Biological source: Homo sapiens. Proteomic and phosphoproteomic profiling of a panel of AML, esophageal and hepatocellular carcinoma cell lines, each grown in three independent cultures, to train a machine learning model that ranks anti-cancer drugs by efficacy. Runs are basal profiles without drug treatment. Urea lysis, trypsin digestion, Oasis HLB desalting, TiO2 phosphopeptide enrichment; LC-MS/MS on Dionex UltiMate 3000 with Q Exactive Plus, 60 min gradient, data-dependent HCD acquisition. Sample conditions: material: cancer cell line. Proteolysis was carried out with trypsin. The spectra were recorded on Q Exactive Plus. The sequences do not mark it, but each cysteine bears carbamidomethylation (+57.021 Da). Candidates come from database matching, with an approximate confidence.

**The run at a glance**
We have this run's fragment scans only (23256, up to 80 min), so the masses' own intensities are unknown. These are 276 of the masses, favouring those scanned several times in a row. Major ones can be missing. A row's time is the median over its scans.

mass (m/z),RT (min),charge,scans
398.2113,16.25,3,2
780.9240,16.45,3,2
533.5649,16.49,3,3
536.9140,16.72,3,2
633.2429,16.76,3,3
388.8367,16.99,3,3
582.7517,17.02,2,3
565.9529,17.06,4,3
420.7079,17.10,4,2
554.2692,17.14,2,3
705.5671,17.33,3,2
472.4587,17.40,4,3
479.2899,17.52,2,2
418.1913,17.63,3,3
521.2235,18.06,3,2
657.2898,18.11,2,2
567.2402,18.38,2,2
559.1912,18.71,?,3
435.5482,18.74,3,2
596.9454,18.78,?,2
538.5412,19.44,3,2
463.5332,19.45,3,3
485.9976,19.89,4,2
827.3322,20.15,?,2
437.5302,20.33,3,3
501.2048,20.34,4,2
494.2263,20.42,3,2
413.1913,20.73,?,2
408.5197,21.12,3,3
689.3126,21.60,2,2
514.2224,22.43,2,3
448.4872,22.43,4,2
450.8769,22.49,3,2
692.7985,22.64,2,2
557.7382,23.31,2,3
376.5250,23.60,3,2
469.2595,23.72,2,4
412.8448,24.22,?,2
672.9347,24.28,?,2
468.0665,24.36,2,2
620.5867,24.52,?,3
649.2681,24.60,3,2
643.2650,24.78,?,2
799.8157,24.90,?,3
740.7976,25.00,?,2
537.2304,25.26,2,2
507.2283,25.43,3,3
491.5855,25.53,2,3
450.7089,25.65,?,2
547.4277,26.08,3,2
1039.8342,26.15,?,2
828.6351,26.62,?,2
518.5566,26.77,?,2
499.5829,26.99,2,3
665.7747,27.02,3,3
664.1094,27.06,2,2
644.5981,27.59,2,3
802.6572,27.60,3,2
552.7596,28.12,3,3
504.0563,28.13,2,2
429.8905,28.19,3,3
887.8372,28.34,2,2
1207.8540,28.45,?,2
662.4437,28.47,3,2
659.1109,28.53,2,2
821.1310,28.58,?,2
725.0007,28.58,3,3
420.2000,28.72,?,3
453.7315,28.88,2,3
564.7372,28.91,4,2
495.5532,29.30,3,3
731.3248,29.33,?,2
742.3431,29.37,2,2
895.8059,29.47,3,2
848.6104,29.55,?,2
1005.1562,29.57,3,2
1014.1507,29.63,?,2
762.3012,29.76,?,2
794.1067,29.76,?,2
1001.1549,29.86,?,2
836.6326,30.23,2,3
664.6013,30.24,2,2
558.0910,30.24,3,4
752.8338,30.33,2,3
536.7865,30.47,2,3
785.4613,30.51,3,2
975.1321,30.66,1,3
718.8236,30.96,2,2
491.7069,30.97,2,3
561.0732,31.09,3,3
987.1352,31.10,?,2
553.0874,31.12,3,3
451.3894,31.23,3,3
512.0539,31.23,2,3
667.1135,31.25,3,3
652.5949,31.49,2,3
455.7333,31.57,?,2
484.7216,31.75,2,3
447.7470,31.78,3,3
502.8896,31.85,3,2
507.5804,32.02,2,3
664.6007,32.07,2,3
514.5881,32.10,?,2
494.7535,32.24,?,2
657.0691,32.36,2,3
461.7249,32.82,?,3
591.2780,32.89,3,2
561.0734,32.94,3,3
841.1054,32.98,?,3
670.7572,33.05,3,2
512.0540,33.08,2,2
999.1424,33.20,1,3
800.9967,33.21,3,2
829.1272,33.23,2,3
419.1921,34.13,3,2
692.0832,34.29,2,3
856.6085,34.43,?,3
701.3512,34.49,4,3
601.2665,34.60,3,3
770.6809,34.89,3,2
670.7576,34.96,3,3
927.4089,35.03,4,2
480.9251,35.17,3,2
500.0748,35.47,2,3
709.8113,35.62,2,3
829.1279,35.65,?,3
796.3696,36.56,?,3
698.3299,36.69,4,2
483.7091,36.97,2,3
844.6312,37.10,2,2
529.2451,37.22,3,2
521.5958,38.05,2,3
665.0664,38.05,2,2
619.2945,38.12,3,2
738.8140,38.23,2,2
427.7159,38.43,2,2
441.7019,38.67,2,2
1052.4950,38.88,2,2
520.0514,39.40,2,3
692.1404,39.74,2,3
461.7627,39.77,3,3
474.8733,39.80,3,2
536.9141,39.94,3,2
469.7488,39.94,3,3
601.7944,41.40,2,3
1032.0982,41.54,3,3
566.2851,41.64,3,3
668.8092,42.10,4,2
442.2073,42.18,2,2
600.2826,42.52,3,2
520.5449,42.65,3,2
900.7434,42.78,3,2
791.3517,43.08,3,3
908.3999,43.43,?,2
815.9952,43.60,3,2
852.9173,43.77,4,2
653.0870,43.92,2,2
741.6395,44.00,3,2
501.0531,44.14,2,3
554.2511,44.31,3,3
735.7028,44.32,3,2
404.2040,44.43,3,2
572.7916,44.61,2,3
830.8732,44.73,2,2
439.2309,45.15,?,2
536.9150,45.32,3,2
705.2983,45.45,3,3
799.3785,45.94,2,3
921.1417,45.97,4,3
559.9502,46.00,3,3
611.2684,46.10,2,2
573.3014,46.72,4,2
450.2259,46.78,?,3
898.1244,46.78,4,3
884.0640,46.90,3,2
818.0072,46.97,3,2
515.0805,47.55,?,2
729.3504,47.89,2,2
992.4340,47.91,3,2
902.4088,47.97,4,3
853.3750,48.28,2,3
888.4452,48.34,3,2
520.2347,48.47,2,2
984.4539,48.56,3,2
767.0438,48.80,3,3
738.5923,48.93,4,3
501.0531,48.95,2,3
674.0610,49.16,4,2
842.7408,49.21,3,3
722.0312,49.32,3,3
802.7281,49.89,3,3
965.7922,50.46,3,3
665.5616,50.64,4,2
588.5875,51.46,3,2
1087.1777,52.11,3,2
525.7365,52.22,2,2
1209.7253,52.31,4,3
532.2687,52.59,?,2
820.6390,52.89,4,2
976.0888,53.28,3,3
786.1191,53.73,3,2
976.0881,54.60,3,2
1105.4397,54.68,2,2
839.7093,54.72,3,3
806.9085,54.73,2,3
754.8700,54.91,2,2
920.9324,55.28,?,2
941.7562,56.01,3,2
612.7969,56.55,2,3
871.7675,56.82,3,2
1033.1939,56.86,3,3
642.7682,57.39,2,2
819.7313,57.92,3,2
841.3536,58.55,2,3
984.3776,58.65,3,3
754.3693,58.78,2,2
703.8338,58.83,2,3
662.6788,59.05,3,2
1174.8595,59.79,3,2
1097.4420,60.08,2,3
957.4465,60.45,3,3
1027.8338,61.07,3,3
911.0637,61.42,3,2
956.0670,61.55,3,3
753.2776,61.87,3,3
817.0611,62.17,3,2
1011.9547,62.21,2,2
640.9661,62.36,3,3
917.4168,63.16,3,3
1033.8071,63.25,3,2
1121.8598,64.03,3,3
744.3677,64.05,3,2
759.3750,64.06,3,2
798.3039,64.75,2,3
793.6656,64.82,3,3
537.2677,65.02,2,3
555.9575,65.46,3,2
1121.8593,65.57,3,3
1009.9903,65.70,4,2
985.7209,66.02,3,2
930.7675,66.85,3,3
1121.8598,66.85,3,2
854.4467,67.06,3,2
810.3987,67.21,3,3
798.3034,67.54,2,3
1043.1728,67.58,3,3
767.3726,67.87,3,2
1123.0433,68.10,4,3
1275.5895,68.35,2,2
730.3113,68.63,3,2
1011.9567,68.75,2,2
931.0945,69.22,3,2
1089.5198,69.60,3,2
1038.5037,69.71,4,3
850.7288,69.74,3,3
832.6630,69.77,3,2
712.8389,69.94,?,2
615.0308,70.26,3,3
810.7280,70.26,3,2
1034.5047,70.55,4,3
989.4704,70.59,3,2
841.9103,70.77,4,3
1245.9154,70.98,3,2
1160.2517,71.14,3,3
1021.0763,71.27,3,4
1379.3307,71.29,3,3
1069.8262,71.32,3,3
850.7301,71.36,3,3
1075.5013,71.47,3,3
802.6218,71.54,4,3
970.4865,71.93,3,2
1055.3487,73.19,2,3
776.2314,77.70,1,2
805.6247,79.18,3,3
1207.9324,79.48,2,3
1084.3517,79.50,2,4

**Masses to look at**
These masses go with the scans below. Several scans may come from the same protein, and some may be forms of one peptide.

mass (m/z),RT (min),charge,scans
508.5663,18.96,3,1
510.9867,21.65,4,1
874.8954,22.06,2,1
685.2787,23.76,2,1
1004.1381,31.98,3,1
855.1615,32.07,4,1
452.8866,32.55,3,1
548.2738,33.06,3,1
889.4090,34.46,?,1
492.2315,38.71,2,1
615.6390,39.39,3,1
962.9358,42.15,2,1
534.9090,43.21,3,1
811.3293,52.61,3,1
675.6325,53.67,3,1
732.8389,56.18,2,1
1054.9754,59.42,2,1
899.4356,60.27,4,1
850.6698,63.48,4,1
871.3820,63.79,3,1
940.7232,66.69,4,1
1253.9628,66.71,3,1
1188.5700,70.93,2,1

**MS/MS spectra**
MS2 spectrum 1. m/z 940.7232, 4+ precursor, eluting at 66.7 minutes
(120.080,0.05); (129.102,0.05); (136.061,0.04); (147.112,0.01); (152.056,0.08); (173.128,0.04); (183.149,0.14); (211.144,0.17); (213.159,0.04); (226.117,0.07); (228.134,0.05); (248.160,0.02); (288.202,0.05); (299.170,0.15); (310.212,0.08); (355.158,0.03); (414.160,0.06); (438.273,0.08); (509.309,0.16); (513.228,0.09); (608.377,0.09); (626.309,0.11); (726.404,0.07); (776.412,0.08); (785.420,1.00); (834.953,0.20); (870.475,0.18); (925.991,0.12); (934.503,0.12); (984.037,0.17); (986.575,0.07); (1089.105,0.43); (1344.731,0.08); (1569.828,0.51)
Explained peaks:
m/z 120.080: imm(F)
m/z 129.102: y1-H2O
m/z 147.112: y1
m/z 183.149: internal IP-CO
m/z 211.144: internal IP
m/z 213.159: internal VL
m/z 226.117: internal PQ
m/z 228.134: internal VQ
m/z 248.160: y2
m/z 299.170: internal VQA
m/z 310.212: internal PIV
m/z 414.160: b5-H3PO4
m/z 438.273: internal PIVQ
m/z 509.309: internal PIVQA
m/z 513.228: b6-H3PO4
m/z 608.377: internal PIVQAV
m/z 626.309: b7-H3PO4
m/z 726.404: y20 3+
m/z 776.412: y14-H2O 2+
m/z 785.420: y14 2+
m/z 834.953: y15 2+
m/z 870.475: y16 2+
m/z 925.991: y17-NH3 2+
m/z 934.503: y17 2+
m/z 984.037: y18 2+
m/z 986.575: y8
m/z 1089.105: y20 2+
m/z 1344.731: y12
m/z 1569.828: y14
Potential peptides:
- S[Phospho]ASGEVLGSWGGSGGTIPIVQAVPQGAETPRPLFQTK	about even, 40%
- SAS[Phospho]GEVLGSWGGSGGTIPIVQAVPQGAETPRPLFQTK	less likely, 30%
- SASGEVLGSWGGS[Phospho]GGTIPIVQAVPQGAETPRPLFQTK	less likely, 10%
- SASGEVLGS[Phospho]WGGSGGTIPIVQAVPQGAETPRPLFQTK	less likely, 10%
Localization is not certain.
From: Protein Shroom1 (SHROOM1, Q2M3G4)

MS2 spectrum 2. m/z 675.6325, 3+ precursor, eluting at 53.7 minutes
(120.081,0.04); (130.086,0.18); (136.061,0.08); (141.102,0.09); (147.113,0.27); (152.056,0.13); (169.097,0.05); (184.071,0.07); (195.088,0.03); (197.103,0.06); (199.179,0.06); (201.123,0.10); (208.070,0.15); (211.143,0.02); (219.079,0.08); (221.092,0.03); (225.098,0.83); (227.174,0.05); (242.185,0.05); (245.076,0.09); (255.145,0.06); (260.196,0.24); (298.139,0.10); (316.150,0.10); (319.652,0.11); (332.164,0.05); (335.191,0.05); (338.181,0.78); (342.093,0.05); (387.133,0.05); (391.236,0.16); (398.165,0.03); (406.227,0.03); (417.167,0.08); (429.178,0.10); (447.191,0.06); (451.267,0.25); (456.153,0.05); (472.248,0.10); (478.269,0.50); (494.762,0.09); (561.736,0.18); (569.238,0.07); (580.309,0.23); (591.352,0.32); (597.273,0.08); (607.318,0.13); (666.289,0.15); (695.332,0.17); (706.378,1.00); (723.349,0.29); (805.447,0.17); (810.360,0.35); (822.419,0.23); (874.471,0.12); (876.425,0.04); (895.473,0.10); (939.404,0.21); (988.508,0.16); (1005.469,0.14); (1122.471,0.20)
Explained peaks:
m/z 130.086: y1-NH3
m/z 147.113: y1
m/z 197.103: a2
m/z 199.179: internal IL-CO
m/z 201.123: internal IS
m/z 219.079: internal SM
m/z 225.098: b2
m/z 227.174: internal IL
m/z 242.185: y2-H2O
m/z 245.076: internal ED
m/z 260.196: y2
m/z 298.139: internal DIS-H2O
m/z 316.150: internal DIS
m/z 332.164: internal ISM
m/z 338.181: b3
m/z 391.236: y3
m/z 447.191: internal DISM
m/z 451.267: b4
m/z 478.269: y4
m/z 494.762: y9-H3PO4 2+
m/z 561.736: b10-H3PO4 2+
m/z 580.309: b5
m/z 591.352: y5
m/z 695.332: b6
m/z 706.378: y6
m/z 805.447: y7
m/z 810.360: b7
m/z 874.471: y8-H3PO4
m/z 939.404: b8
m/z 988.508: y9-H3PO4
m/z 1122.471: b10-H3PO4
Potential peptides:
- SHILEDDENS[Phospho]VDISMLK	almost certain, 99%
From: WD repeat and HMG-box DNA-binding protein 1 (WDHD1, O75717)

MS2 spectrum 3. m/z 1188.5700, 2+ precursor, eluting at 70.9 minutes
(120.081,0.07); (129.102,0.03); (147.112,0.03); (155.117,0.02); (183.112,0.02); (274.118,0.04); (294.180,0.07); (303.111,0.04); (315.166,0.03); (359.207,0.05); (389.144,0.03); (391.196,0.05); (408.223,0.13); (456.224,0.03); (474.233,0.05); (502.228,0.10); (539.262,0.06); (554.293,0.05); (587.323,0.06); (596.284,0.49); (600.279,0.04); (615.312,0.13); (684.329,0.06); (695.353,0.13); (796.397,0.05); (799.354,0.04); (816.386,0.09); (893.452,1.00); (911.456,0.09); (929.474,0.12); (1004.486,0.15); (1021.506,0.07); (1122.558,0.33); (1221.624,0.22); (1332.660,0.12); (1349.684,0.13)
Explained peaks:
m/z 120.081: imm(F)
m/z 129.102: y1-H2O
m/z 147.112: y1
m/z 294.180: y2
m/z 303.111: internal GMN
m/z 315.166: internal LSN
m/z 391.196: y3-NH3
m/z 408.223: y3
m/z 502.228: b5-H3PO4
m/z 539.262: y4
m/z 596.284: y5
m/z 600.279: internal PTVGMN
m/z 615.312: b6-H3PO4
m/z 695.353: y6
m/z 796.397: y7
m/z 816.386: b8-H3PO4
m/z 893.452: y8
m/z 929.474: b9-H3PO4
m/z 1004.486: y9-NH3
m/z 1021.506: y9
m/z 1122.558: y10
m/z 1221.624: y11
m/z 1332.660: y12-NH3
m/z 1349.684: y12
Potential peptides:
- LDFGS[Phospho]LSNLQVTQPTVGMNFK	more likely than not, 75%
- LDFGSLS[Phospho]NLQVTQPTVGMNFK	less likely, 20%
Localization is not certain.
From: Small ribosomal subunit protein eS17 (RPS17, P08708)

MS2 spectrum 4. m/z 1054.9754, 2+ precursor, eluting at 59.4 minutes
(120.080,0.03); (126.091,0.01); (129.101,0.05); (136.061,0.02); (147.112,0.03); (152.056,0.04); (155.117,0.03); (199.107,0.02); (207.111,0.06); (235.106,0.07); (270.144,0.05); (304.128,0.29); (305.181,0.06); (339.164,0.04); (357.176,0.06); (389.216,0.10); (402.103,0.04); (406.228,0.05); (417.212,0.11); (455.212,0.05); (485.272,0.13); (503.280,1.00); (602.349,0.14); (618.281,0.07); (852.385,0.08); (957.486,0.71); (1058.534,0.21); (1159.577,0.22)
Explained peaks:
m/z 120.080: imm(F)
m/z 129.101: y1-H2O
m/z 147.112: y1
m/z 199.107: internal TP
m/z 207.111: a2
m/z 235.106: b2
m/z 304.128: b3-H3PO4
m/z 305.181: y3
m/z 357.176: internal PTGT
m/z 402.103: b3
m/z 406.228: y4
m/z 417.212: b4-H3PO4
m/z 455.212: internal PEEV
m/z 485.272: y5-H2O
m/z 503.280: y5
m/z 602.349: y6
m/z 852.385: b8-H3PO4
m/z 957.486: y9
m/z 1058.534: y10
m/z 1159.577: y11
Potential peptides:
- SFS[Phospho]LSSNFTTPEEVPTGTK	highly likely, 90%
From: Zinc finger protein with KRAB and SCAN domains 1 (ZKSCAN1, P17029)

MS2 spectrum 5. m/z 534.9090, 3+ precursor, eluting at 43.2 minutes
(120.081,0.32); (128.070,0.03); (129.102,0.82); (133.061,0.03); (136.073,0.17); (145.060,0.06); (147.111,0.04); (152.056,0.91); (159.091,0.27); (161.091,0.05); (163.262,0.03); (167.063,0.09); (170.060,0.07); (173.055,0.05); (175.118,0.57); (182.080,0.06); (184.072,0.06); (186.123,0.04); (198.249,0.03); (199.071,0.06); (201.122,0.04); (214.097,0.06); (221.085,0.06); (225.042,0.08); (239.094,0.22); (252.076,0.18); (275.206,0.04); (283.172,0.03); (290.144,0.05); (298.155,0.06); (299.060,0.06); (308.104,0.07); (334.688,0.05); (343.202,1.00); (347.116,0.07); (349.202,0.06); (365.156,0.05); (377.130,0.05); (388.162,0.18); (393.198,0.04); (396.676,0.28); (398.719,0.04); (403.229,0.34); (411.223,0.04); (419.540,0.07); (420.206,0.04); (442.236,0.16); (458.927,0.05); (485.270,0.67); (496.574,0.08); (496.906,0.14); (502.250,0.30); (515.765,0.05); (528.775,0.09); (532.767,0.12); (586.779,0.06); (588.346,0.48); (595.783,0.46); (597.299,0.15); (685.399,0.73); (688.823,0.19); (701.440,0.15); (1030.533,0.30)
Explained peaks:
m/z 120.081: imm(F)
m/z 159.091: imm(W)
m/z 175.118: y1
m/z 186.123: internal GK
m/z 290.144: y2
m/z 298.155: b2-NH3
m/z 308.104: internal CF
m/z 334.688: y6-NH3 2+
m/z 343.202: y6 2+
m/z 347.116: internal WC
m/z 398.719: y7-H2O 2+
m/z 403.229: y3
m/z 442.236: y8-H3PO4 2+
m/z 502.250: p-H3PO4 3+
m/z 515.765: y9-H3PO4 2+
m/z 588.346: y5
m/z 595.783: y10-H3PO4 2+
m/z 685.399: y6
m/z 688.823: y11-H3PO4 2+
m/z 1030.533: y9-H3PO4
Potential peptides:
- KWCFS[Phospho]EPGKLDR	almost certain, 99%
From: Protein Shroom1 (SHROOM1, Q2M3G4)

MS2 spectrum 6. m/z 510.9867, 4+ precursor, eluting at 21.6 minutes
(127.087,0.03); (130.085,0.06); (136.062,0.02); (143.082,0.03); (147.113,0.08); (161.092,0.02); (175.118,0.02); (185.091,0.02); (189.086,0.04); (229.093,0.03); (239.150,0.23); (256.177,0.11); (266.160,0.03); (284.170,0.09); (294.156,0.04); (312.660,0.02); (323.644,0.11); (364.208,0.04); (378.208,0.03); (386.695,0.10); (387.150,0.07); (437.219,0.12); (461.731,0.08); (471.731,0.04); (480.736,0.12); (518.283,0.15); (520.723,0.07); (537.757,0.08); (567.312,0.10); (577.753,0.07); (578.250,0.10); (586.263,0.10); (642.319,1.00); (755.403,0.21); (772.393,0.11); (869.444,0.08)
Explained peaks:
m/z 130.085: y1-NH3
m/z 147.113: y1
m/z 161.092: internal ST-CO
m/z 185.091: internal PS
m/z 189.086: internal ST
m/z 229.093: internal NN
m/z 239.150: b2-NH3
m/z 256.177: b2
m/z 266.160: y2-H2O
m/z 284.170: y2
m/z 294.156: y5-H3PO4 2+
m/z 312.660: b6-H2O 2+
m/z 378.208: b7 2+
m/z 386.695: y7-H3PO4 2+
m/z 387.150: internal PSSD
m/z 437.219: y8-H3PO4 2+
m/z 480.736: y9-H3PO4 2+
m/z 518.283: y4
m/z 520.723: y9-H2O 2+
m/z 537.757: y10-H3PO4 2+
m/z 642.319: b6
m/z 755.403: b7
m/z 869.444: b8
Potential peptides:
- VRPSSDLNNSTGQS[Phospho]PHHK	almost certain, 98%
From: MAP/microtubule affinity-regulating kinase 3 (MARK3, P27448)

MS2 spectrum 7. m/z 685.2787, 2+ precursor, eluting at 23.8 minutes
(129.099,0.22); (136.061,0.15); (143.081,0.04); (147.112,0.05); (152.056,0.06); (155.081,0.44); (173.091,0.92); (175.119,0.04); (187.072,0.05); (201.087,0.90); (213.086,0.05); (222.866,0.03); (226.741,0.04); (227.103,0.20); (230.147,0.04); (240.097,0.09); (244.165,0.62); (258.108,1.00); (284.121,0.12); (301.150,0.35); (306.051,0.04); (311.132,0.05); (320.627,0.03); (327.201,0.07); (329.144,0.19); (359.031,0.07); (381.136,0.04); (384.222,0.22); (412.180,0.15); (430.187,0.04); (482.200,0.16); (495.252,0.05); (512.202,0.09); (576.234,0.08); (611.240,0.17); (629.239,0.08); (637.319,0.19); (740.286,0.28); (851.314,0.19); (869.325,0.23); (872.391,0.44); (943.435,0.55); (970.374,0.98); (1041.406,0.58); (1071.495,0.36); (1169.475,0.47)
Explained peaks:
m/z 143.081: internal AA
m/z 147.112: y1
m/z 173.091: a2
m/z 187.072: internal EG
m/z 201.087: b2
m/z 240.097: b3-H2O
m/z 244.165: y2
m/z 258.108: b3
m/z 301.150: a4
m/z 311.132: b4-H2O
m/z 327.201: y3-H3PO4
m/z 329.144: b4
m/z 384.222: y4-H3PO4
m/z 482.200: y4
m/z 512.202: y9-H2O 2+
m/z 576.234: y11-H2O 2+
m/z 611.240: y5
m/z 740.286: y6
m/z 851.314: y7-H2O
m/z 869.325: y7
m/z 872.391: y8-H3PO4
m/z 943.435: y9-H3PO4
m/z 970.374: y8
m/z 1041.406: y9
m/z 1071.495: y11-H3PO4
m/z 1169.475: y11
Potential peptides:
- AEGAATEEEGT[Phospho]PK	almost certain, 99%
From: Brain acid soluble protein 1 (BASP1, P80723)

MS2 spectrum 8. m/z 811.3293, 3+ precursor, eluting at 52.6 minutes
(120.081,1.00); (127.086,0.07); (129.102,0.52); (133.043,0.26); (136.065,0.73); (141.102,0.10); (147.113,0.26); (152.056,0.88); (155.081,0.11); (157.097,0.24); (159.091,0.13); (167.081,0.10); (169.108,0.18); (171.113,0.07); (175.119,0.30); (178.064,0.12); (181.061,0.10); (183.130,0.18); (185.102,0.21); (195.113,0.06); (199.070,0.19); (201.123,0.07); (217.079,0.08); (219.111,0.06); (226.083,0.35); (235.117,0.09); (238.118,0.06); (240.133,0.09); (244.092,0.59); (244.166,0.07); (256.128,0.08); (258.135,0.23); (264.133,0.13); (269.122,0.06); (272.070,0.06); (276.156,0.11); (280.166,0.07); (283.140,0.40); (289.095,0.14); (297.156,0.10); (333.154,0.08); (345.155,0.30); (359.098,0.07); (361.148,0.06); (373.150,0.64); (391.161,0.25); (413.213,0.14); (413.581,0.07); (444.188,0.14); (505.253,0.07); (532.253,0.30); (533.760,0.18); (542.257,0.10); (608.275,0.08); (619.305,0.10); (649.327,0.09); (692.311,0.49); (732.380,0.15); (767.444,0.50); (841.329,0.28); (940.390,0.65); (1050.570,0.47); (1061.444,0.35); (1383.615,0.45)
Explained peaks:
m/z 120.081: imm(F)
m/z 129.102: y1-H2O
m/z 133.043: imm(C(cam))
m/z 147.113: y1
m/z 226.083: b2-H2O
m/z 238.118: internal SPA-H2O
m/z 244.092: b2
m/z 256.128: internal SPA
m/z 276.156: y2
m/z 333.154: internal NFA
m/z 373.150: b3-H2O
m/z 391.161: b3
m/z 413.213: y3
m/z 444.188: b4-H2O
m/z 542.257: y4
m/z 692.311: y12-H3PO4 2+
m/z 841.329: y7-H3PO4
m/z 940.390: y8-H3PO4
m/z 1383.615: y12-H3PO4
Potential peptides:
- ENFALECSPAFQVS[Phospho]DDEHEK	almost certain, 99%
From: Shugoshin 2 (SGO2, Q562F6)

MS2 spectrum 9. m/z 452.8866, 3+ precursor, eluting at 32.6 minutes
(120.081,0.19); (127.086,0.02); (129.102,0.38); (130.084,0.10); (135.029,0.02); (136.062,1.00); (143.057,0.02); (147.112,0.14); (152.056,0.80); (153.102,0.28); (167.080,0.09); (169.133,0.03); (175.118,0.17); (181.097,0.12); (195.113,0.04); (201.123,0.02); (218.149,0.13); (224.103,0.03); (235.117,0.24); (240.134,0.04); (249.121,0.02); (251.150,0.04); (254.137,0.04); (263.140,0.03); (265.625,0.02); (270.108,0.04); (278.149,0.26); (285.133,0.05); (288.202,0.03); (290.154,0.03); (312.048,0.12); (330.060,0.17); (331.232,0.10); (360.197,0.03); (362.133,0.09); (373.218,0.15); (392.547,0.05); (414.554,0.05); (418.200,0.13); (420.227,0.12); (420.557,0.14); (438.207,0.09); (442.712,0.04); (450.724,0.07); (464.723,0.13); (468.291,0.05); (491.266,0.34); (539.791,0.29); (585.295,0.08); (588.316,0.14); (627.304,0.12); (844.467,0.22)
Explained peaks:
m/z 120.081: imm(F)
m/z 129.102: y1-H2O
m/z 130.084: y1-NH3
m/z 147.112: y1
m/z 181.097: b2-H3PO4
m/z 201.123: y2-NH3
m/z 218.149: y2
m/z 278.149: b3-H3PO4
m/z 331.232: y3
m/z 360.197: y9 3+
m/z 392.547: y10 3+
m/z 420.227: p-H3PO4 3+
m/z 420.557: p-H3PO4 3+ isotope
m/z 464.723: b8-H3PO4 2+
m/z 468.291: y4
m/z 491.266: y8 2+
m/z 539.791: y9 2+
m/z 588.316: y10 2+
m/z 844.467: y7
Potential peptides:
- T[Phospho]PPHFQTHLAK	almost certain, 99%
From: Kinesin-like protein KIF15 (KIF15, Q9NS87)

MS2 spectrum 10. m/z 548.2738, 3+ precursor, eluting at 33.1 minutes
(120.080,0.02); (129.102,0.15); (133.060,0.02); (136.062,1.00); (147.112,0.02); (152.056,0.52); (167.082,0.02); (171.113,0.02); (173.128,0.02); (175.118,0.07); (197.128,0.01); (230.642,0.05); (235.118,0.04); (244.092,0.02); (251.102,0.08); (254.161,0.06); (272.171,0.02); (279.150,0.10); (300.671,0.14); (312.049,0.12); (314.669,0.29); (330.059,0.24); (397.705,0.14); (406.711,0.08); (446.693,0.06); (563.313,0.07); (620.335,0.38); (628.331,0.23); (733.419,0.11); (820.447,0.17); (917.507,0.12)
Explained peaks:
m/z 175.118: y1
m/z 254.161: b2
m/z 279.150: b5-H3PO4 2+
m/z 314.669: b6-H3PO4 2+
m/z 406.711: b8-H3PO4 2+
m/z 446.693: b8-H2O 2+
m/z 563.313: y5
m/z 620.335: y6
m/z 628.331: b6-H3PO4
m/z 733.419: y7
m/z 820.447: y8
m/z 917.507: y9
Potential peptides:
- PRPHS[Phospho]APSLGTSSLR	almost certain, 99%
From: Migration and invasion-inhibitory protein (MIIP, Q5JXC2)

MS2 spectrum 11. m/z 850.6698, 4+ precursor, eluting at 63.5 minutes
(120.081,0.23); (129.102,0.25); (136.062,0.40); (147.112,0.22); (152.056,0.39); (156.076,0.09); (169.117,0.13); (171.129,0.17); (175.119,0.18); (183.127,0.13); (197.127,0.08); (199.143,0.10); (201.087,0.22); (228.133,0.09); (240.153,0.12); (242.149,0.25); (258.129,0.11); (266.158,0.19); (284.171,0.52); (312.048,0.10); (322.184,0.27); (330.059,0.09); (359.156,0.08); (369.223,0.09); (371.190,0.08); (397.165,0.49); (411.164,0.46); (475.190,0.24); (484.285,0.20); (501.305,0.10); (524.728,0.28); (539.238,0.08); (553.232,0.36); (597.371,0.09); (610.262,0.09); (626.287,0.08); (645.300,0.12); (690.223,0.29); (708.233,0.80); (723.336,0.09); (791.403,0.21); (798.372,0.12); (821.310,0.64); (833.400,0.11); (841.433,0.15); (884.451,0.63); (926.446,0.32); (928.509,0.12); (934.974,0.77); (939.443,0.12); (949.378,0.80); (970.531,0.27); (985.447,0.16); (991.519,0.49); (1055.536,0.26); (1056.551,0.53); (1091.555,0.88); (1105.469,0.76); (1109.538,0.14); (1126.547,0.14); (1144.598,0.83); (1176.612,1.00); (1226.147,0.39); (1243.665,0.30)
Explained peaks:
m/z 120.081: imm(F)
m/z 129.102: y1-H2O
m/z 147.112: y1
m/z 201.087: internal AE
m/z 228.133: internal NI
m/z 242.149: internal IQ
m/z 266.158: y2-H2O
m/z 284.171: y2
m/z 371.190: internal GLAE
m/z 411.164: b7 2+
m/z 475.190: b8 2+
m/z 484.285: y4
m/z 524.728: b9 2+
m/z 553.232: b10 2+
m/z 597.371: y5
m/z 610.262: b6-H3PO4
m/z 645.300: b12 2+
m/z 690.223: b6-H2O
m/z 708.233: b6
m/z 723.336: b7-H3PO4
m/z 791.403: y14 2+
m/z 821.310: b7
m/z 884.451: y16 2+
m/z 934.974: y17 2+
m/z 949.378: b8
m/z 970.531: y8
m/z 991.519: y18 2+
m/z 1091.555: y20 2+
m/z 1105.469: b10
m/z 1144.598: y10
m/z 1176.612: y22 2+
m/z 1226.147: y23 2+
m/z 1243.665: y11
Potential peptides:
- HT[Phospho]STSNIQVGLAELTSVSNHVSSPFELSIHK	about even, 50%
- HTS[Phospho]TSNIQVGLAELTSVSNHVSSPFELSIHK	less likely, 25%
- HTST[Phospho]SNIQVGLAELTSVSNHVSSPFELSIHK	less likely, 15%
- HTSTS[Phospho]NIQVGLAELTSVSNHVSSPFELSIHK	less likely, 5%
Localization is not certain.
From: Leucine zipper protein 1 (LUZP1, Q86V48)

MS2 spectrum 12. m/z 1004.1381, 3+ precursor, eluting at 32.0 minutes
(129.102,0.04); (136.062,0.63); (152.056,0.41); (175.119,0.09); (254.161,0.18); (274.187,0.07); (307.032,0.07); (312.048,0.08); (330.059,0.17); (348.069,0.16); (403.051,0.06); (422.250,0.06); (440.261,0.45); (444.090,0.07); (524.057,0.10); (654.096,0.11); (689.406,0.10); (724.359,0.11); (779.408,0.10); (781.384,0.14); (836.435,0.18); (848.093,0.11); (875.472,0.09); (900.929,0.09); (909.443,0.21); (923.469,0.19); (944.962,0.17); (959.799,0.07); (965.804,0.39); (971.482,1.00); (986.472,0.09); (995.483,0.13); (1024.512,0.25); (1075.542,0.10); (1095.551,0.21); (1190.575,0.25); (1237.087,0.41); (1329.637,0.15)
Explained peaks:
m/z 175.119: y1
m/z 254.161: b2
m/z 274.187: y2
m/z 422.250: b4
m/z 440.261: y4-H3PO4
m/z 689.406: b7
m/z 724.359: b14 2+
m/z 779.408: y7-H3PO4
m/z 781.384: b15 2+
m/z 836.435: y8-H3PO4
m/z 875.472: b9
m/z 900.929: b17-NH3 2+
m/z 909.443: b17 2+
m/z 923.469: y9-H3PO4
m/z 944.962: b18 2+
m/z 971.482: p-H3PO4 3+
m/z 986.472: b19-H2O 2+
m/z 995.483: b19 2+
m/z 1024.512: y10-H3PO4
m/z 1075.542: b11
m/z 1095.551: y11-H3PO4
m/z 1190.575: b12
m/z 1237.087: b24 2+
Potential peptides:
- PRPAPAVGEAEDKENQQATSGPNQPS[Phospho]VR	almost certain, 99%
From: Y-box-binding protein 3 (YBX3, P16989)

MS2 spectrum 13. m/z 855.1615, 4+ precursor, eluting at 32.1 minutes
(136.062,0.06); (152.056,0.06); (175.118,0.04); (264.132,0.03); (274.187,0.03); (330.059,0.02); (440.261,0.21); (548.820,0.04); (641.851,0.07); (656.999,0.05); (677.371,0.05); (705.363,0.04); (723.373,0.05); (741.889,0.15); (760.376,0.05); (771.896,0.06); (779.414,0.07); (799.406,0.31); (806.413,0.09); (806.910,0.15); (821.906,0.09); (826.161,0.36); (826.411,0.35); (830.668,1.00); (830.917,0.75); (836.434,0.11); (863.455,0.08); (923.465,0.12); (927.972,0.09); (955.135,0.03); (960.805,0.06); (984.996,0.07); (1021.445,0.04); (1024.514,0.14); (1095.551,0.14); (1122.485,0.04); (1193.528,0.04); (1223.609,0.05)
Against scan 12, this peptide measures about 407.22 Da heavier. Recurring here: that scan's y1 and y2. Shifted by that mass, divided by the ion's charge: scan 12's b14 2+ to 927.972 (b18 2+ here), b15 2+ to 984.996 (b19 2+ here).
Explained peaks:
m/z 175.118: y1
m/z 274.187: y2
m/z 440.261: y4-H3PO4
m/z 548.820: b11 2+
m/z 641.851: b13 2+
m/z 656.999: b19 3+
m/z 677.371: b14 2+
m/z 741.889: b15 2+
m/z 779.414: y7-H3PO4
m/z 799.406: b16 2+
m/z 830.668: p-H3PO4 4+
m/z 830.917: p-H3PO4 4+ isotope
m/z 836.434: y8-H3PO4
m/z 863.455: b17 2+
m/z 923.465: y9-H3PO4
m/z 927.972: b18 2+
m/z 960.805: b28 3+
m/z 984.996: b19 2+
m/z 1021.445: y9
m/z 1024.514: y10-H3PO4
m/z 1095.551: y11-H3PO4
m/z 1122.485: y10
m/z 1193.528: y11
m/z 1223.609: y12-H3PO4
Potential peptides:
- GPPRPRPAPAVGEAEDKENQQATSGPNQPS[Phospho]VR	almost certain, 99%
From: Y-box-binding protein 3 (YBX3, P16989)

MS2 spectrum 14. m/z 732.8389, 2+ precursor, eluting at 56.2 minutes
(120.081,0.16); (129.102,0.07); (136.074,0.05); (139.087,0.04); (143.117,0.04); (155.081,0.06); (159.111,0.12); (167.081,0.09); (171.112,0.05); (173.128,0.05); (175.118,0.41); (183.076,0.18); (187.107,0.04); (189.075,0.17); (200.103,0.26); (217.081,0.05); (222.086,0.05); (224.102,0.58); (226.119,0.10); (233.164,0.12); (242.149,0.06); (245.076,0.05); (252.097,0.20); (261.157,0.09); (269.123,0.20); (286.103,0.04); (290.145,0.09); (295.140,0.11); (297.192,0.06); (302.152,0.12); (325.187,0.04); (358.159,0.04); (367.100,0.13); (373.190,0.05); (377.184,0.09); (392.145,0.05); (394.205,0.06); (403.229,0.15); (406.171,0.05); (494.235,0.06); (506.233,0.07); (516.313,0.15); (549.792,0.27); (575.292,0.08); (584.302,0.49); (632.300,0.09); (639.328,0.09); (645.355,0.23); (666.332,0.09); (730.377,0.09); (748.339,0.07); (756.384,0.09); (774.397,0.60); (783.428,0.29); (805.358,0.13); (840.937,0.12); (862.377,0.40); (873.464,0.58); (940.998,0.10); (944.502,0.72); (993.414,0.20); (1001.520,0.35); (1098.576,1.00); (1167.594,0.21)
Explained peaks:
m/z 143.117: internal AV-CO
m/z 155.081: internal PG
m/z 171.112: internal AV
m/z 175.118: y1
m/z 183.076: b2-NH3
m/z 200.103: b2
m/z 226.119: internal PGA
m/z 269.123: b3-H3PO4
m/z 290.145: y2
m/z 325.187: internal PGAV
m/z 358.159: internal VEE
m/z 367.100: b3
m/z 403.229: y3
m/z 494.235: b6-H3PO4
m/z 516.313: y4
m/z 549.792: y10 2+
m/z 584.302: y11-H3PO4 2+
m/z 645.355: y5
m/z 756.384: y6-H2O
m/z 774.397: y6
m/z 873.464: y7
m/z 944.502: y8
m/z 1001.520: y9
m/z 1098.576: y10
m/z 1167.594: y11-H3PO4
Potential peptides:
- AQS[Phospho]PGAVEEILDR	almost certain, 99%
From: BET1-like protein (BET1L, Q9NYM9)

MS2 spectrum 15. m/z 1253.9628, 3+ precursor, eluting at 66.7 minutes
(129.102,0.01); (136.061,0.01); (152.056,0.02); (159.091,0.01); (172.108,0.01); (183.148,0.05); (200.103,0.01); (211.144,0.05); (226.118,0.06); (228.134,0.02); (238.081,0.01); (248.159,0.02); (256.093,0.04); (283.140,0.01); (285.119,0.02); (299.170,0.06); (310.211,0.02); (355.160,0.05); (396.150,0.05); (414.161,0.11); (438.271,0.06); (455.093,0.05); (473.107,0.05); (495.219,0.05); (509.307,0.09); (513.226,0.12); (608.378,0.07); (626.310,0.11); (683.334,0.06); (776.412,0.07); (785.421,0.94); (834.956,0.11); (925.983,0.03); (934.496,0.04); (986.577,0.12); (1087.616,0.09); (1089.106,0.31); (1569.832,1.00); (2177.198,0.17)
Explained peaks:
m/z 129.102: y1-H2O
m/z 159.091: imm(W)
m/z 172.108: internal QA-CO
m/z 183.148: internal IP-CO
m/z 200.103: internal QA
m/z 211.144: internal IP
m/z 226.118: internal PQ
m/z 228.134: internal VQ
m/z 248.159: y2
m/z 283.140: internal PQG
m/z 285.119: b4-H3PO4
m/z 299.170: internal VQA
m/z 310.211: internal PIV
m/z 414.161: b5-H3PO4
m/z 438.271: internal PIVQ
m/z 509.307: internal PIVQA
m/z 513.226: b6-H3PO4
m/z 608.378: internal PIVQAV
m/z 626.310: b7-H3PO4
m/z 683.334: b8-H3PO4
m/z 776.412: y14-H2O 2+
m/z 785.421: y14 2+
m/z 834.956: y15 2+
m/z 925.983: y17-NH3 2+
m/z 934.496: y17 2+
m/z 986.577: y8
m/z 1087.616: y9
m/z 1089.106: y20 2+
m/z 1569.832: y14
m/z 2177.198: y20
Potential peptides:
- S[Phospho]ASGEVLGSWGGSGGTIPIVQAVPQGAETPRPLFQTK	about even, 45%
- SAS[Phospho]GEVLGSWGGSGGTIPIVQAVPQGAETPRPLFQTK	about even, 40%
Localization is not certain.
From: Protein Shroom1 (SHROOM1, Q2M3G4), if the peptide is right

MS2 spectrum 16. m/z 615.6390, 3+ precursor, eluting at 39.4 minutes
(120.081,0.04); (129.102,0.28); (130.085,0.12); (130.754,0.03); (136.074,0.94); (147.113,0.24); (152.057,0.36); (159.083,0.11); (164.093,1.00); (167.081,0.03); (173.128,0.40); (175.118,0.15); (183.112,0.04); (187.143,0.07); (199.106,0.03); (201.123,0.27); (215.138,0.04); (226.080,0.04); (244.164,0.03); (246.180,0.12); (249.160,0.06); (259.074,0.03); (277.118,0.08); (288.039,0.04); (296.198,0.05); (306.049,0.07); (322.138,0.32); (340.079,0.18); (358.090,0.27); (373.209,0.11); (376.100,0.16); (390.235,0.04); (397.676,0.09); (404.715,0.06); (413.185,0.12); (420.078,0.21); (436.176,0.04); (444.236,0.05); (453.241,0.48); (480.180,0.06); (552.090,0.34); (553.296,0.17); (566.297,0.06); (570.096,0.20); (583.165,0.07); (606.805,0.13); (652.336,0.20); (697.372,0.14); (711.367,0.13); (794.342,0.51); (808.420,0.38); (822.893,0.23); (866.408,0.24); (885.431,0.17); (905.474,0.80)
Explained peaks:
m/z 129.102: y1-H2O
m/z 130.085: y1-NH3
m/z 136.074: imm(Y)
m/z 147.113: y1
m/z 173.128: a2
m/z 183.112: b2-H2O
m/z 199.106: internal TP
m/z 201.123: b2
m/z 246.180: y2
m/z 296.198: b3-H2O
m/z 322.138: internal SAY
m/z 373.209: y4-NH3
m/z 390.235: y4
m/z 404.715: y8 2+
m/z 444.236: y9-H2O 2+
m/z 453.241: y9 2+
m/z 553.296: y5
m/z 606.805: y12-H2O 2+
m/z 711.367: y7
m/z 808.420: y8
m/z 822.893: y16 2+
m/z 866.408: y17 2+
m/z 905.474: y9
Potential peptides:
- LSLEGDHSTPPSAYGSVK	almost certain, 99%
From: Annexin A2 (ANXA2, P07355) (or a close relative)

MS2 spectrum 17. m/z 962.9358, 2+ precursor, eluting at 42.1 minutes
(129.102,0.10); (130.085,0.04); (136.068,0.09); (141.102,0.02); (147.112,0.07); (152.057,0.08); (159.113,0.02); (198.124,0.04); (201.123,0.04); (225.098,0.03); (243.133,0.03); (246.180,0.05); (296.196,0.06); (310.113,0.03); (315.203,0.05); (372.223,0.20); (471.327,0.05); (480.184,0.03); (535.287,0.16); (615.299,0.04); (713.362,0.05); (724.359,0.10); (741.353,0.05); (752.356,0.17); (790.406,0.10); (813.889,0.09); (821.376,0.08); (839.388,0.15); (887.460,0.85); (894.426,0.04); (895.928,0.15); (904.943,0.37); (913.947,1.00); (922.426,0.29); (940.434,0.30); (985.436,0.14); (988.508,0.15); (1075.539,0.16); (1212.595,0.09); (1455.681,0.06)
Against scan 16, the neutral mass is about 79.96 Da heavier. Recurring here: scan 16's b2, y1 and y2. Moved by the same mass: scan 16's y9 to 985.436.
Explained peaks:
m/z 129.102: y1-H2O
m/z 130.085: y1-NH3
m/z 147.112: y1
m/z 201.123: b2
m/z 225.098: internal HS
m/z 243.133: internal LE
m/z 246.180: y2
m/z 296.196: b3-H2O
m/z 310.113: internal GDH
m/z 315.203: y3-H3PO4
m/z 372.223: y4-H3PO4
m/z 535.287: y5-H3PO4
m/z 615.299: b6
m/z 724.359: a7
m/z 752.356: b7
m/z 790.406: y8-H3PO4
m/z 813.889: y16-H3PO4 2+
m/z 821.376: b8-H2O
m/z 839.388: b8
m/z 887.460: y9-H3PO4
m/z 913.947: p-H3PO4 2+
m/z 922.426: b9-H2O
m/z 940.434: b9
m/z 985.436: y9
m/z 988.508: y10-H3PO4
m/z 1075.539: y11-H3PO4
m/z 1212.595: y12-H3PO4
m/z 1455.681: b14
Potential peptides:
- LSLEGDHSTPPSAYGS[Phospho]VK	almost certain, 99%
From: Annexin A2 (ANXA2, P07355) (or a close relative)

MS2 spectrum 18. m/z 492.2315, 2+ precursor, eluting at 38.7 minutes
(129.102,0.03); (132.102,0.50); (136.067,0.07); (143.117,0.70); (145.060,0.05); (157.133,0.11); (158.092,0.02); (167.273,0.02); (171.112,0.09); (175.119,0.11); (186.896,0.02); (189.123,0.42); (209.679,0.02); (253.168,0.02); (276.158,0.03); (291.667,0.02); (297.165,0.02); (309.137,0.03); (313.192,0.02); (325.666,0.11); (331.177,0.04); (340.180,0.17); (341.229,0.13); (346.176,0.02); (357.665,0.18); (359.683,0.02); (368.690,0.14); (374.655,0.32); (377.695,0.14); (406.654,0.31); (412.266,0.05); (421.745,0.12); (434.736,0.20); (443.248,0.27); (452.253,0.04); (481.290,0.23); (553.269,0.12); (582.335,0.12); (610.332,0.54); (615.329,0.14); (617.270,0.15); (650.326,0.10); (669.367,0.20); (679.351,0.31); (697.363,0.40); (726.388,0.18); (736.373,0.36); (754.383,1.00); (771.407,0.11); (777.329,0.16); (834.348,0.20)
Explained peaks:
m/z 132.102: y1
m/z 145.060: internal SG
m/z 157.133: a2
m/z 171.112: y2-H2O
m/z 189.123: y2
m/z 276.158: y3
m/z 341.229: b3
m/z 377.695: b8-H3PO4 2+
m/z 412.266: b4
m/z 481.290: b5-H3PO4
m/z 610.332: b6-H3PO4
m/z 697.363: b7-H3PO4
m/z 754.383: b8-H3PO4
m/z 777.329: b7-H2O
m/z 834.348: b8-H2O
Potential peptides:
- ALRAS[Phospho]ESGI	almost certain, 99%
From: Adhesion G protein-coupled receptor E5 (ADGRE5, P48960)

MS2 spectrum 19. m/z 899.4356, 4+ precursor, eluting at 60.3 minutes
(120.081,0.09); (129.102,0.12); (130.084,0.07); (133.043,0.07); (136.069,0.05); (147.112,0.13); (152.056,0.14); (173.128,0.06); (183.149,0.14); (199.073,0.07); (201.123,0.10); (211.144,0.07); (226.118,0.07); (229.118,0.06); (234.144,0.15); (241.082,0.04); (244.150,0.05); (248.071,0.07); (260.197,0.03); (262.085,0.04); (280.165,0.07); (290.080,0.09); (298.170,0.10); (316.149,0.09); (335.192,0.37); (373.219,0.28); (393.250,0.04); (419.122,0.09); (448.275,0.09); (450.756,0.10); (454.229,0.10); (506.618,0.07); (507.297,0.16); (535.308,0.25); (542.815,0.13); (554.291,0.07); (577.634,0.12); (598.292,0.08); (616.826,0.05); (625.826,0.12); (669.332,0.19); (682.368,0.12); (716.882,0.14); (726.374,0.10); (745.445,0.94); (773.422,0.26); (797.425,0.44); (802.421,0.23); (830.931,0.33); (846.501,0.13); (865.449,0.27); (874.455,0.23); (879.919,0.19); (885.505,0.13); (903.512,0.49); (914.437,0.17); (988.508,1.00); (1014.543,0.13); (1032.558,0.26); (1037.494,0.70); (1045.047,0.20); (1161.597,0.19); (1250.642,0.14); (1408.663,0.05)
Explained peaks:
m/z 129.102: y1-H2O
m/z 130.084: y1-NH3
m/z 133.043: imm(C(cam))
m/z 147.112: y1
m/z 173.128: internal SL-CO
m/z 183.149: internal PL-CO
m/z 201.123: internal SL
m/z 211.144: internal PL
m/z 226.118: internal PQ
m/z 229.118: internal LD
m/z 234.144: y2
m/z 248.071: internal SC
m/z 262.085: internal CE-CO
m/z 290.080: internal CE
m/z 316.149: internal IDS
m/z 335.192: y3
m/z 419.122: internal CEE
m/z 448.275: y4
m/z 454.229: internal PQLD
m/z 535.308: y5
m/z 598.292: b5
m/z 616.826: b11-H2O 2+
m/z 625.826: b11 2+
m/z 669.332: b6
m/z 682.368: b12 2+
m/z 716.882: b13-H3PO4 2+
m/z 745.445: y7
m/z 773.422: b14-H3PO4 2+
m/z 797.425: b7
m/z 830.931: b15-H3PO4 2+
m/z 874.455: b16-H3PO4 2+
m/z 879.919: b15 2+
m/z 885.505: y9-H2O
m/z 903.512: y9
m/z 914.437: b16-H2O 2+
m/z 988.508: b18-H3PO4 2+
m/z 1014.543: y10-H2O
m/z 1032.558: y10
m/z 1037.494: b18 2+
m/z 1045.047: b19-H3PO4 2+
m/z 1161.597: y11
m/z 1250.642: b11
m/z 1408.663: y13
Potential peptides:
- SREPQAKPQLDLS[Phospho]IDSLDLSCEEGTPLSITSK	almost certain, 99%
From: Nuclear mitotic apparatus protein 1 (NUMA1, Q14980)

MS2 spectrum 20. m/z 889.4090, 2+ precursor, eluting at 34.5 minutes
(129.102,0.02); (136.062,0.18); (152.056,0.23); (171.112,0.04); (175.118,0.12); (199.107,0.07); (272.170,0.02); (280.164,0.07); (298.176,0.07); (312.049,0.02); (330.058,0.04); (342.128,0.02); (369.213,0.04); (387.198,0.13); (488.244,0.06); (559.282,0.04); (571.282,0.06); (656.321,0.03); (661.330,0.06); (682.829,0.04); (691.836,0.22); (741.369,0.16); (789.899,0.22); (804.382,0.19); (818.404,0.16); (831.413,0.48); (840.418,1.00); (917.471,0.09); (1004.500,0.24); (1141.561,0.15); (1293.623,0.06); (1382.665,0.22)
Explained peaks:
m/z 171.112: a2
m/z 175.118: y1
m/z 199.107: b2
m/z 280.164: b3-H2O
m/z 298.176: b3
m/z 369.213: b4
m/z 387.198: y3
m/z 488.244: y4
m/z 559.282: y5
m/z 571.282: y11 2+
m/z 656.321: y13-H3PO4 2+
m/z 691.836: y14-H3PO4 2+
m/z 741.369: y15-H3PO4 2+
m/z 789.899: y16-H3PO4 2+
m/z 804.382: y8
m/z 840.418: p-H3PO4 2+
m/z 917.471: y9
m/z 1004.500: y10
m/z 1141.561: y11
m/z 1382.665: y14-H3PO4
Potential peptides:
- TPVAS[Phospho]THSISSAATPDR	more likely than not, 80%
- TPVAST[Phospho]HSISSAATPDR	less likely, 20%
Localization is not certain.
From: MAP/microtubule affinity-regulating kinase 3 (MARK3, P27448)

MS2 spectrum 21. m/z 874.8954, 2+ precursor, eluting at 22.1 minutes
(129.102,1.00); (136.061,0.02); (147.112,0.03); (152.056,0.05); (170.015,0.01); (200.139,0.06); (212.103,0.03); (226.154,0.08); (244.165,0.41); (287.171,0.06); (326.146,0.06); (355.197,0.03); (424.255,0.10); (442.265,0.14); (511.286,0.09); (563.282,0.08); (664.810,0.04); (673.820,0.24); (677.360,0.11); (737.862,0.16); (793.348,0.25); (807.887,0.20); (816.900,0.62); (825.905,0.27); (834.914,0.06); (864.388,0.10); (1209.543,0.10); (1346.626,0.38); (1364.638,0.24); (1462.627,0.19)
Explained peaks:
m/z 129.102: y1-H2O
m/z 147.112: y1
m/z 226.154: y2-H2O
m/z 244.165: y2
m/z 287.171: b3
m/z 326.146: internal PNN
m/z 424.255: y4-H2O
m/z 442.265: y4
m/z 511.286: y5-H3PO4
m/z 793.348: y7
m/z 825.905: p-H3PO4 2+
m/z 864.388: y8
m/z 1209.543: b13-H3PO4
m/z 1364.638: y14-H3PO4
m/z 1462.627: y14
Potential peptides:
- SAKPNNSGEAPSS[Phospho]PTPK	highly likely, 85%
From: DNA ligase 3 (LIG3, P49916)

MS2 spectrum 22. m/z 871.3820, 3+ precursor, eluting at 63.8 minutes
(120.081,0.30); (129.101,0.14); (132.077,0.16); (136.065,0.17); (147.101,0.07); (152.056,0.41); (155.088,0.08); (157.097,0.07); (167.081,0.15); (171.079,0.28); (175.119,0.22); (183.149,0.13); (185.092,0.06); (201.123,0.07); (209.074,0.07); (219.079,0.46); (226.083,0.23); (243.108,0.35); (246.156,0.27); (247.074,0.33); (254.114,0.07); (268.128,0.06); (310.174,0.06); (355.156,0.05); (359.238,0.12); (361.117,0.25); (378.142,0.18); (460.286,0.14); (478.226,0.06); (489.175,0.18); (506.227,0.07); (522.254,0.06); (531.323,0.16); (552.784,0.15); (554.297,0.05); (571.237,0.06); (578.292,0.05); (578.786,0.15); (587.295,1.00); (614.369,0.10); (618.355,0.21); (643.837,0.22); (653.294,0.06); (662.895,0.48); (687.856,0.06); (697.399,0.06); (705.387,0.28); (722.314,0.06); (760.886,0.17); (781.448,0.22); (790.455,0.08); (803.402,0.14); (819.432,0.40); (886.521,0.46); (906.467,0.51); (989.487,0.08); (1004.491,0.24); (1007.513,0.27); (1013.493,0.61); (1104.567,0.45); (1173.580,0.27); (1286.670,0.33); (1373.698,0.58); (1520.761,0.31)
Explained peaks:
m/z 120.081: imm(F)
m/z 157.097: internal PS-CO
m/z 167.081: internal PS-H2O
m/z 175.119: y1
m/z 185.092: internal PS
m/z 201.123: internal SI
m/z 219.079: a2
m/z 243.108: internal NQ
m/z 246.156: y2
m/z 247.074: b2
m/z 359.238: y3
m/z 361.117: b3
m/z 378.142: internal IS[Phospho]P
m/z 460.286: y4
m/z 489.175: b4
m/z 506.227: internal PSSSF
m/z 531.323: y5
m/z 552.784: y11 2+
m/z 587.295: y12-H3PO4 2+
m/z 618.355: y6
m/z 643.837: y13-H3PO4 2+
m/z 653.294: internal PSSSFF
m/z 705.387: y7
m/z 760.886: y15-H3PO4 2+
m/z 819.432: y8
m/z 906.467: y9
m/z 1007.513: y10
m/z 1013.493: y20-H3PO4 2+
m/z 1104.567: y11
m/z 1173.580: y12-H3PO4
m/z 1286.670: y13-H3PO4
m/z 1373.698: y14-H3PO4
m/z 1520.761: y15-H3PO4
Potential peptides:
- DMNQPSSSFFSIS[Phospho]PTSNSSATIAR	almost certain, 99%
From: Double-stranded RNA-binding protein Staufen homolog 2 (STAU2, Q9NUL3)

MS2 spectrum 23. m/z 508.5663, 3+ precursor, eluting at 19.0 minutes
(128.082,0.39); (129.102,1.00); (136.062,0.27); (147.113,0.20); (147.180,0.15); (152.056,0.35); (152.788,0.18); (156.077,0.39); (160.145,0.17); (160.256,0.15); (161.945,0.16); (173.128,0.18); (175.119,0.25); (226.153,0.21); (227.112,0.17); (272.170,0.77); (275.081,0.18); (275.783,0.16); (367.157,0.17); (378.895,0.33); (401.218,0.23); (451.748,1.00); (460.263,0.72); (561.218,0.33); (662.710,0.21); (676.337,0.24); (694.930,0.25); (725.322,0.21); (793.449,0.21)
Explained peaks: -
Potential peptides: not identified

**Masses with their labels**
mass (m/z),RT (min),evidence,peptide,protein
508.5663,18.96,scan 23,unknown,-
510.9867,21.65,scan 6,VRPSSDLNNSTGQS[Phospho]PHHK,MARK3
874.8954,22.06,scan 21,SAKPNNSGEAPSS[Phospho]PTPK,LIG3
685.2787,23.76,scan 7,AEGAATEEEGT[Phospho]PK,BASP1
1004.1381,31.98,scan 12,PRPAPAVGEAEDKENQQATSGPNQPS[Phospho]VR,YBX3
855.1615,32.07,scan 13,GPPRPRPAPAVGEAEDKENQQATSGPNQPS[Phospho]VR,YBX3
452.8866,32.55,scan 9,T[Phospho]PPHFQTHLAK,KIF15
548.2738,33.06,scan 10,PRPHS[Phospho]APSLGTSSLR,MIIP
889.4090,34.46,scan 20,TPVAS[Phospho]THSISSAATPDR (site uncertain),MARK3
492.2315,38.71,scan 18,ALRAS[Phospho]ESGI,ADGRE5
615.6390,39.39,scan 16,LSLEGDHSTPPSAYGSVK,ANXA2 (or a close relative)
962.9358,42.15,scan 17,LSLEGDHSTPPSAYGS[Phospho]VK,ANXA2 (or a close relative)
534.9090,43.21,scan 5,KWCFS[Phospho]EPGKLDR,SHROOM1
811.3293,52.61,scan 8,ENFALECSPAFQVS[Phospho]DDEHEK,SGO2
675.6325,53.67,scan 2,SHILEDDENS[Phospho]VDISMLK,WDHD1
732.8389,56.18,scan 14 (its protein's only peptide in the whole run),AQS[Phospho]PGAVEEILDR,BET1L (rests on one peptide)
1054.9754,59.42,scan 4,SFS[Phospho]LSSNFTTPEEVPTGTK,ZKSCAN1
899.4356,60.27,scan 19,SREPQAKPQLDLS[Phospho]IDSLDLSCEEGTPLSITSK,NUMA1
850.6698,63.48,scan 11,HT[Phospho]STSNIQVGLAELTSVSNHVSSPFELSIHK (site uncertain),LUZP1
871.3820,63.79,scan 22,DMNQPSSSFFSIS[Phospho]PTSNSSATIAR,STAU2
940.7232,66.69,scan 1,S[Phospho]ASGEVLGSWGGSGGTIPIVQAVPQGAETPRPLFQTK (site uncertain),SHROOM1
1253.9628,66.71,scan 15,S[Phospho]ASGEVLGSWGGSGGTIPIVQAVPQGAETPRPLFQTK (only a guess),"SHROOM1, if the peptide is right"
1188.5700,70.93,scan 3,LDFGS[Phospho]LSNLQVTQPTVGMNFK (site uncertain),RPS17

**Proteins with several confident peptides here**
- Scans 1 and 5: 2 peptides of Protein Shroom1 (SHROOM1, Q2M3G4). These scans cover residues 220-231 and 306-342 of its 852 residues. Scan 15 may belong here too.
- Scans 6 and 20: 2 peptides of MAP/microtubule affinity-regulating kinase 3 (MARK3, P27448). These scans cover residues 387-404 and 536-552 of its 753 residues.
- Scans 12 and 13: 2 peptides of Y-box-binding protein 3 (YBX3, P16989). These scans cover residues 295-326 of its 372 residues.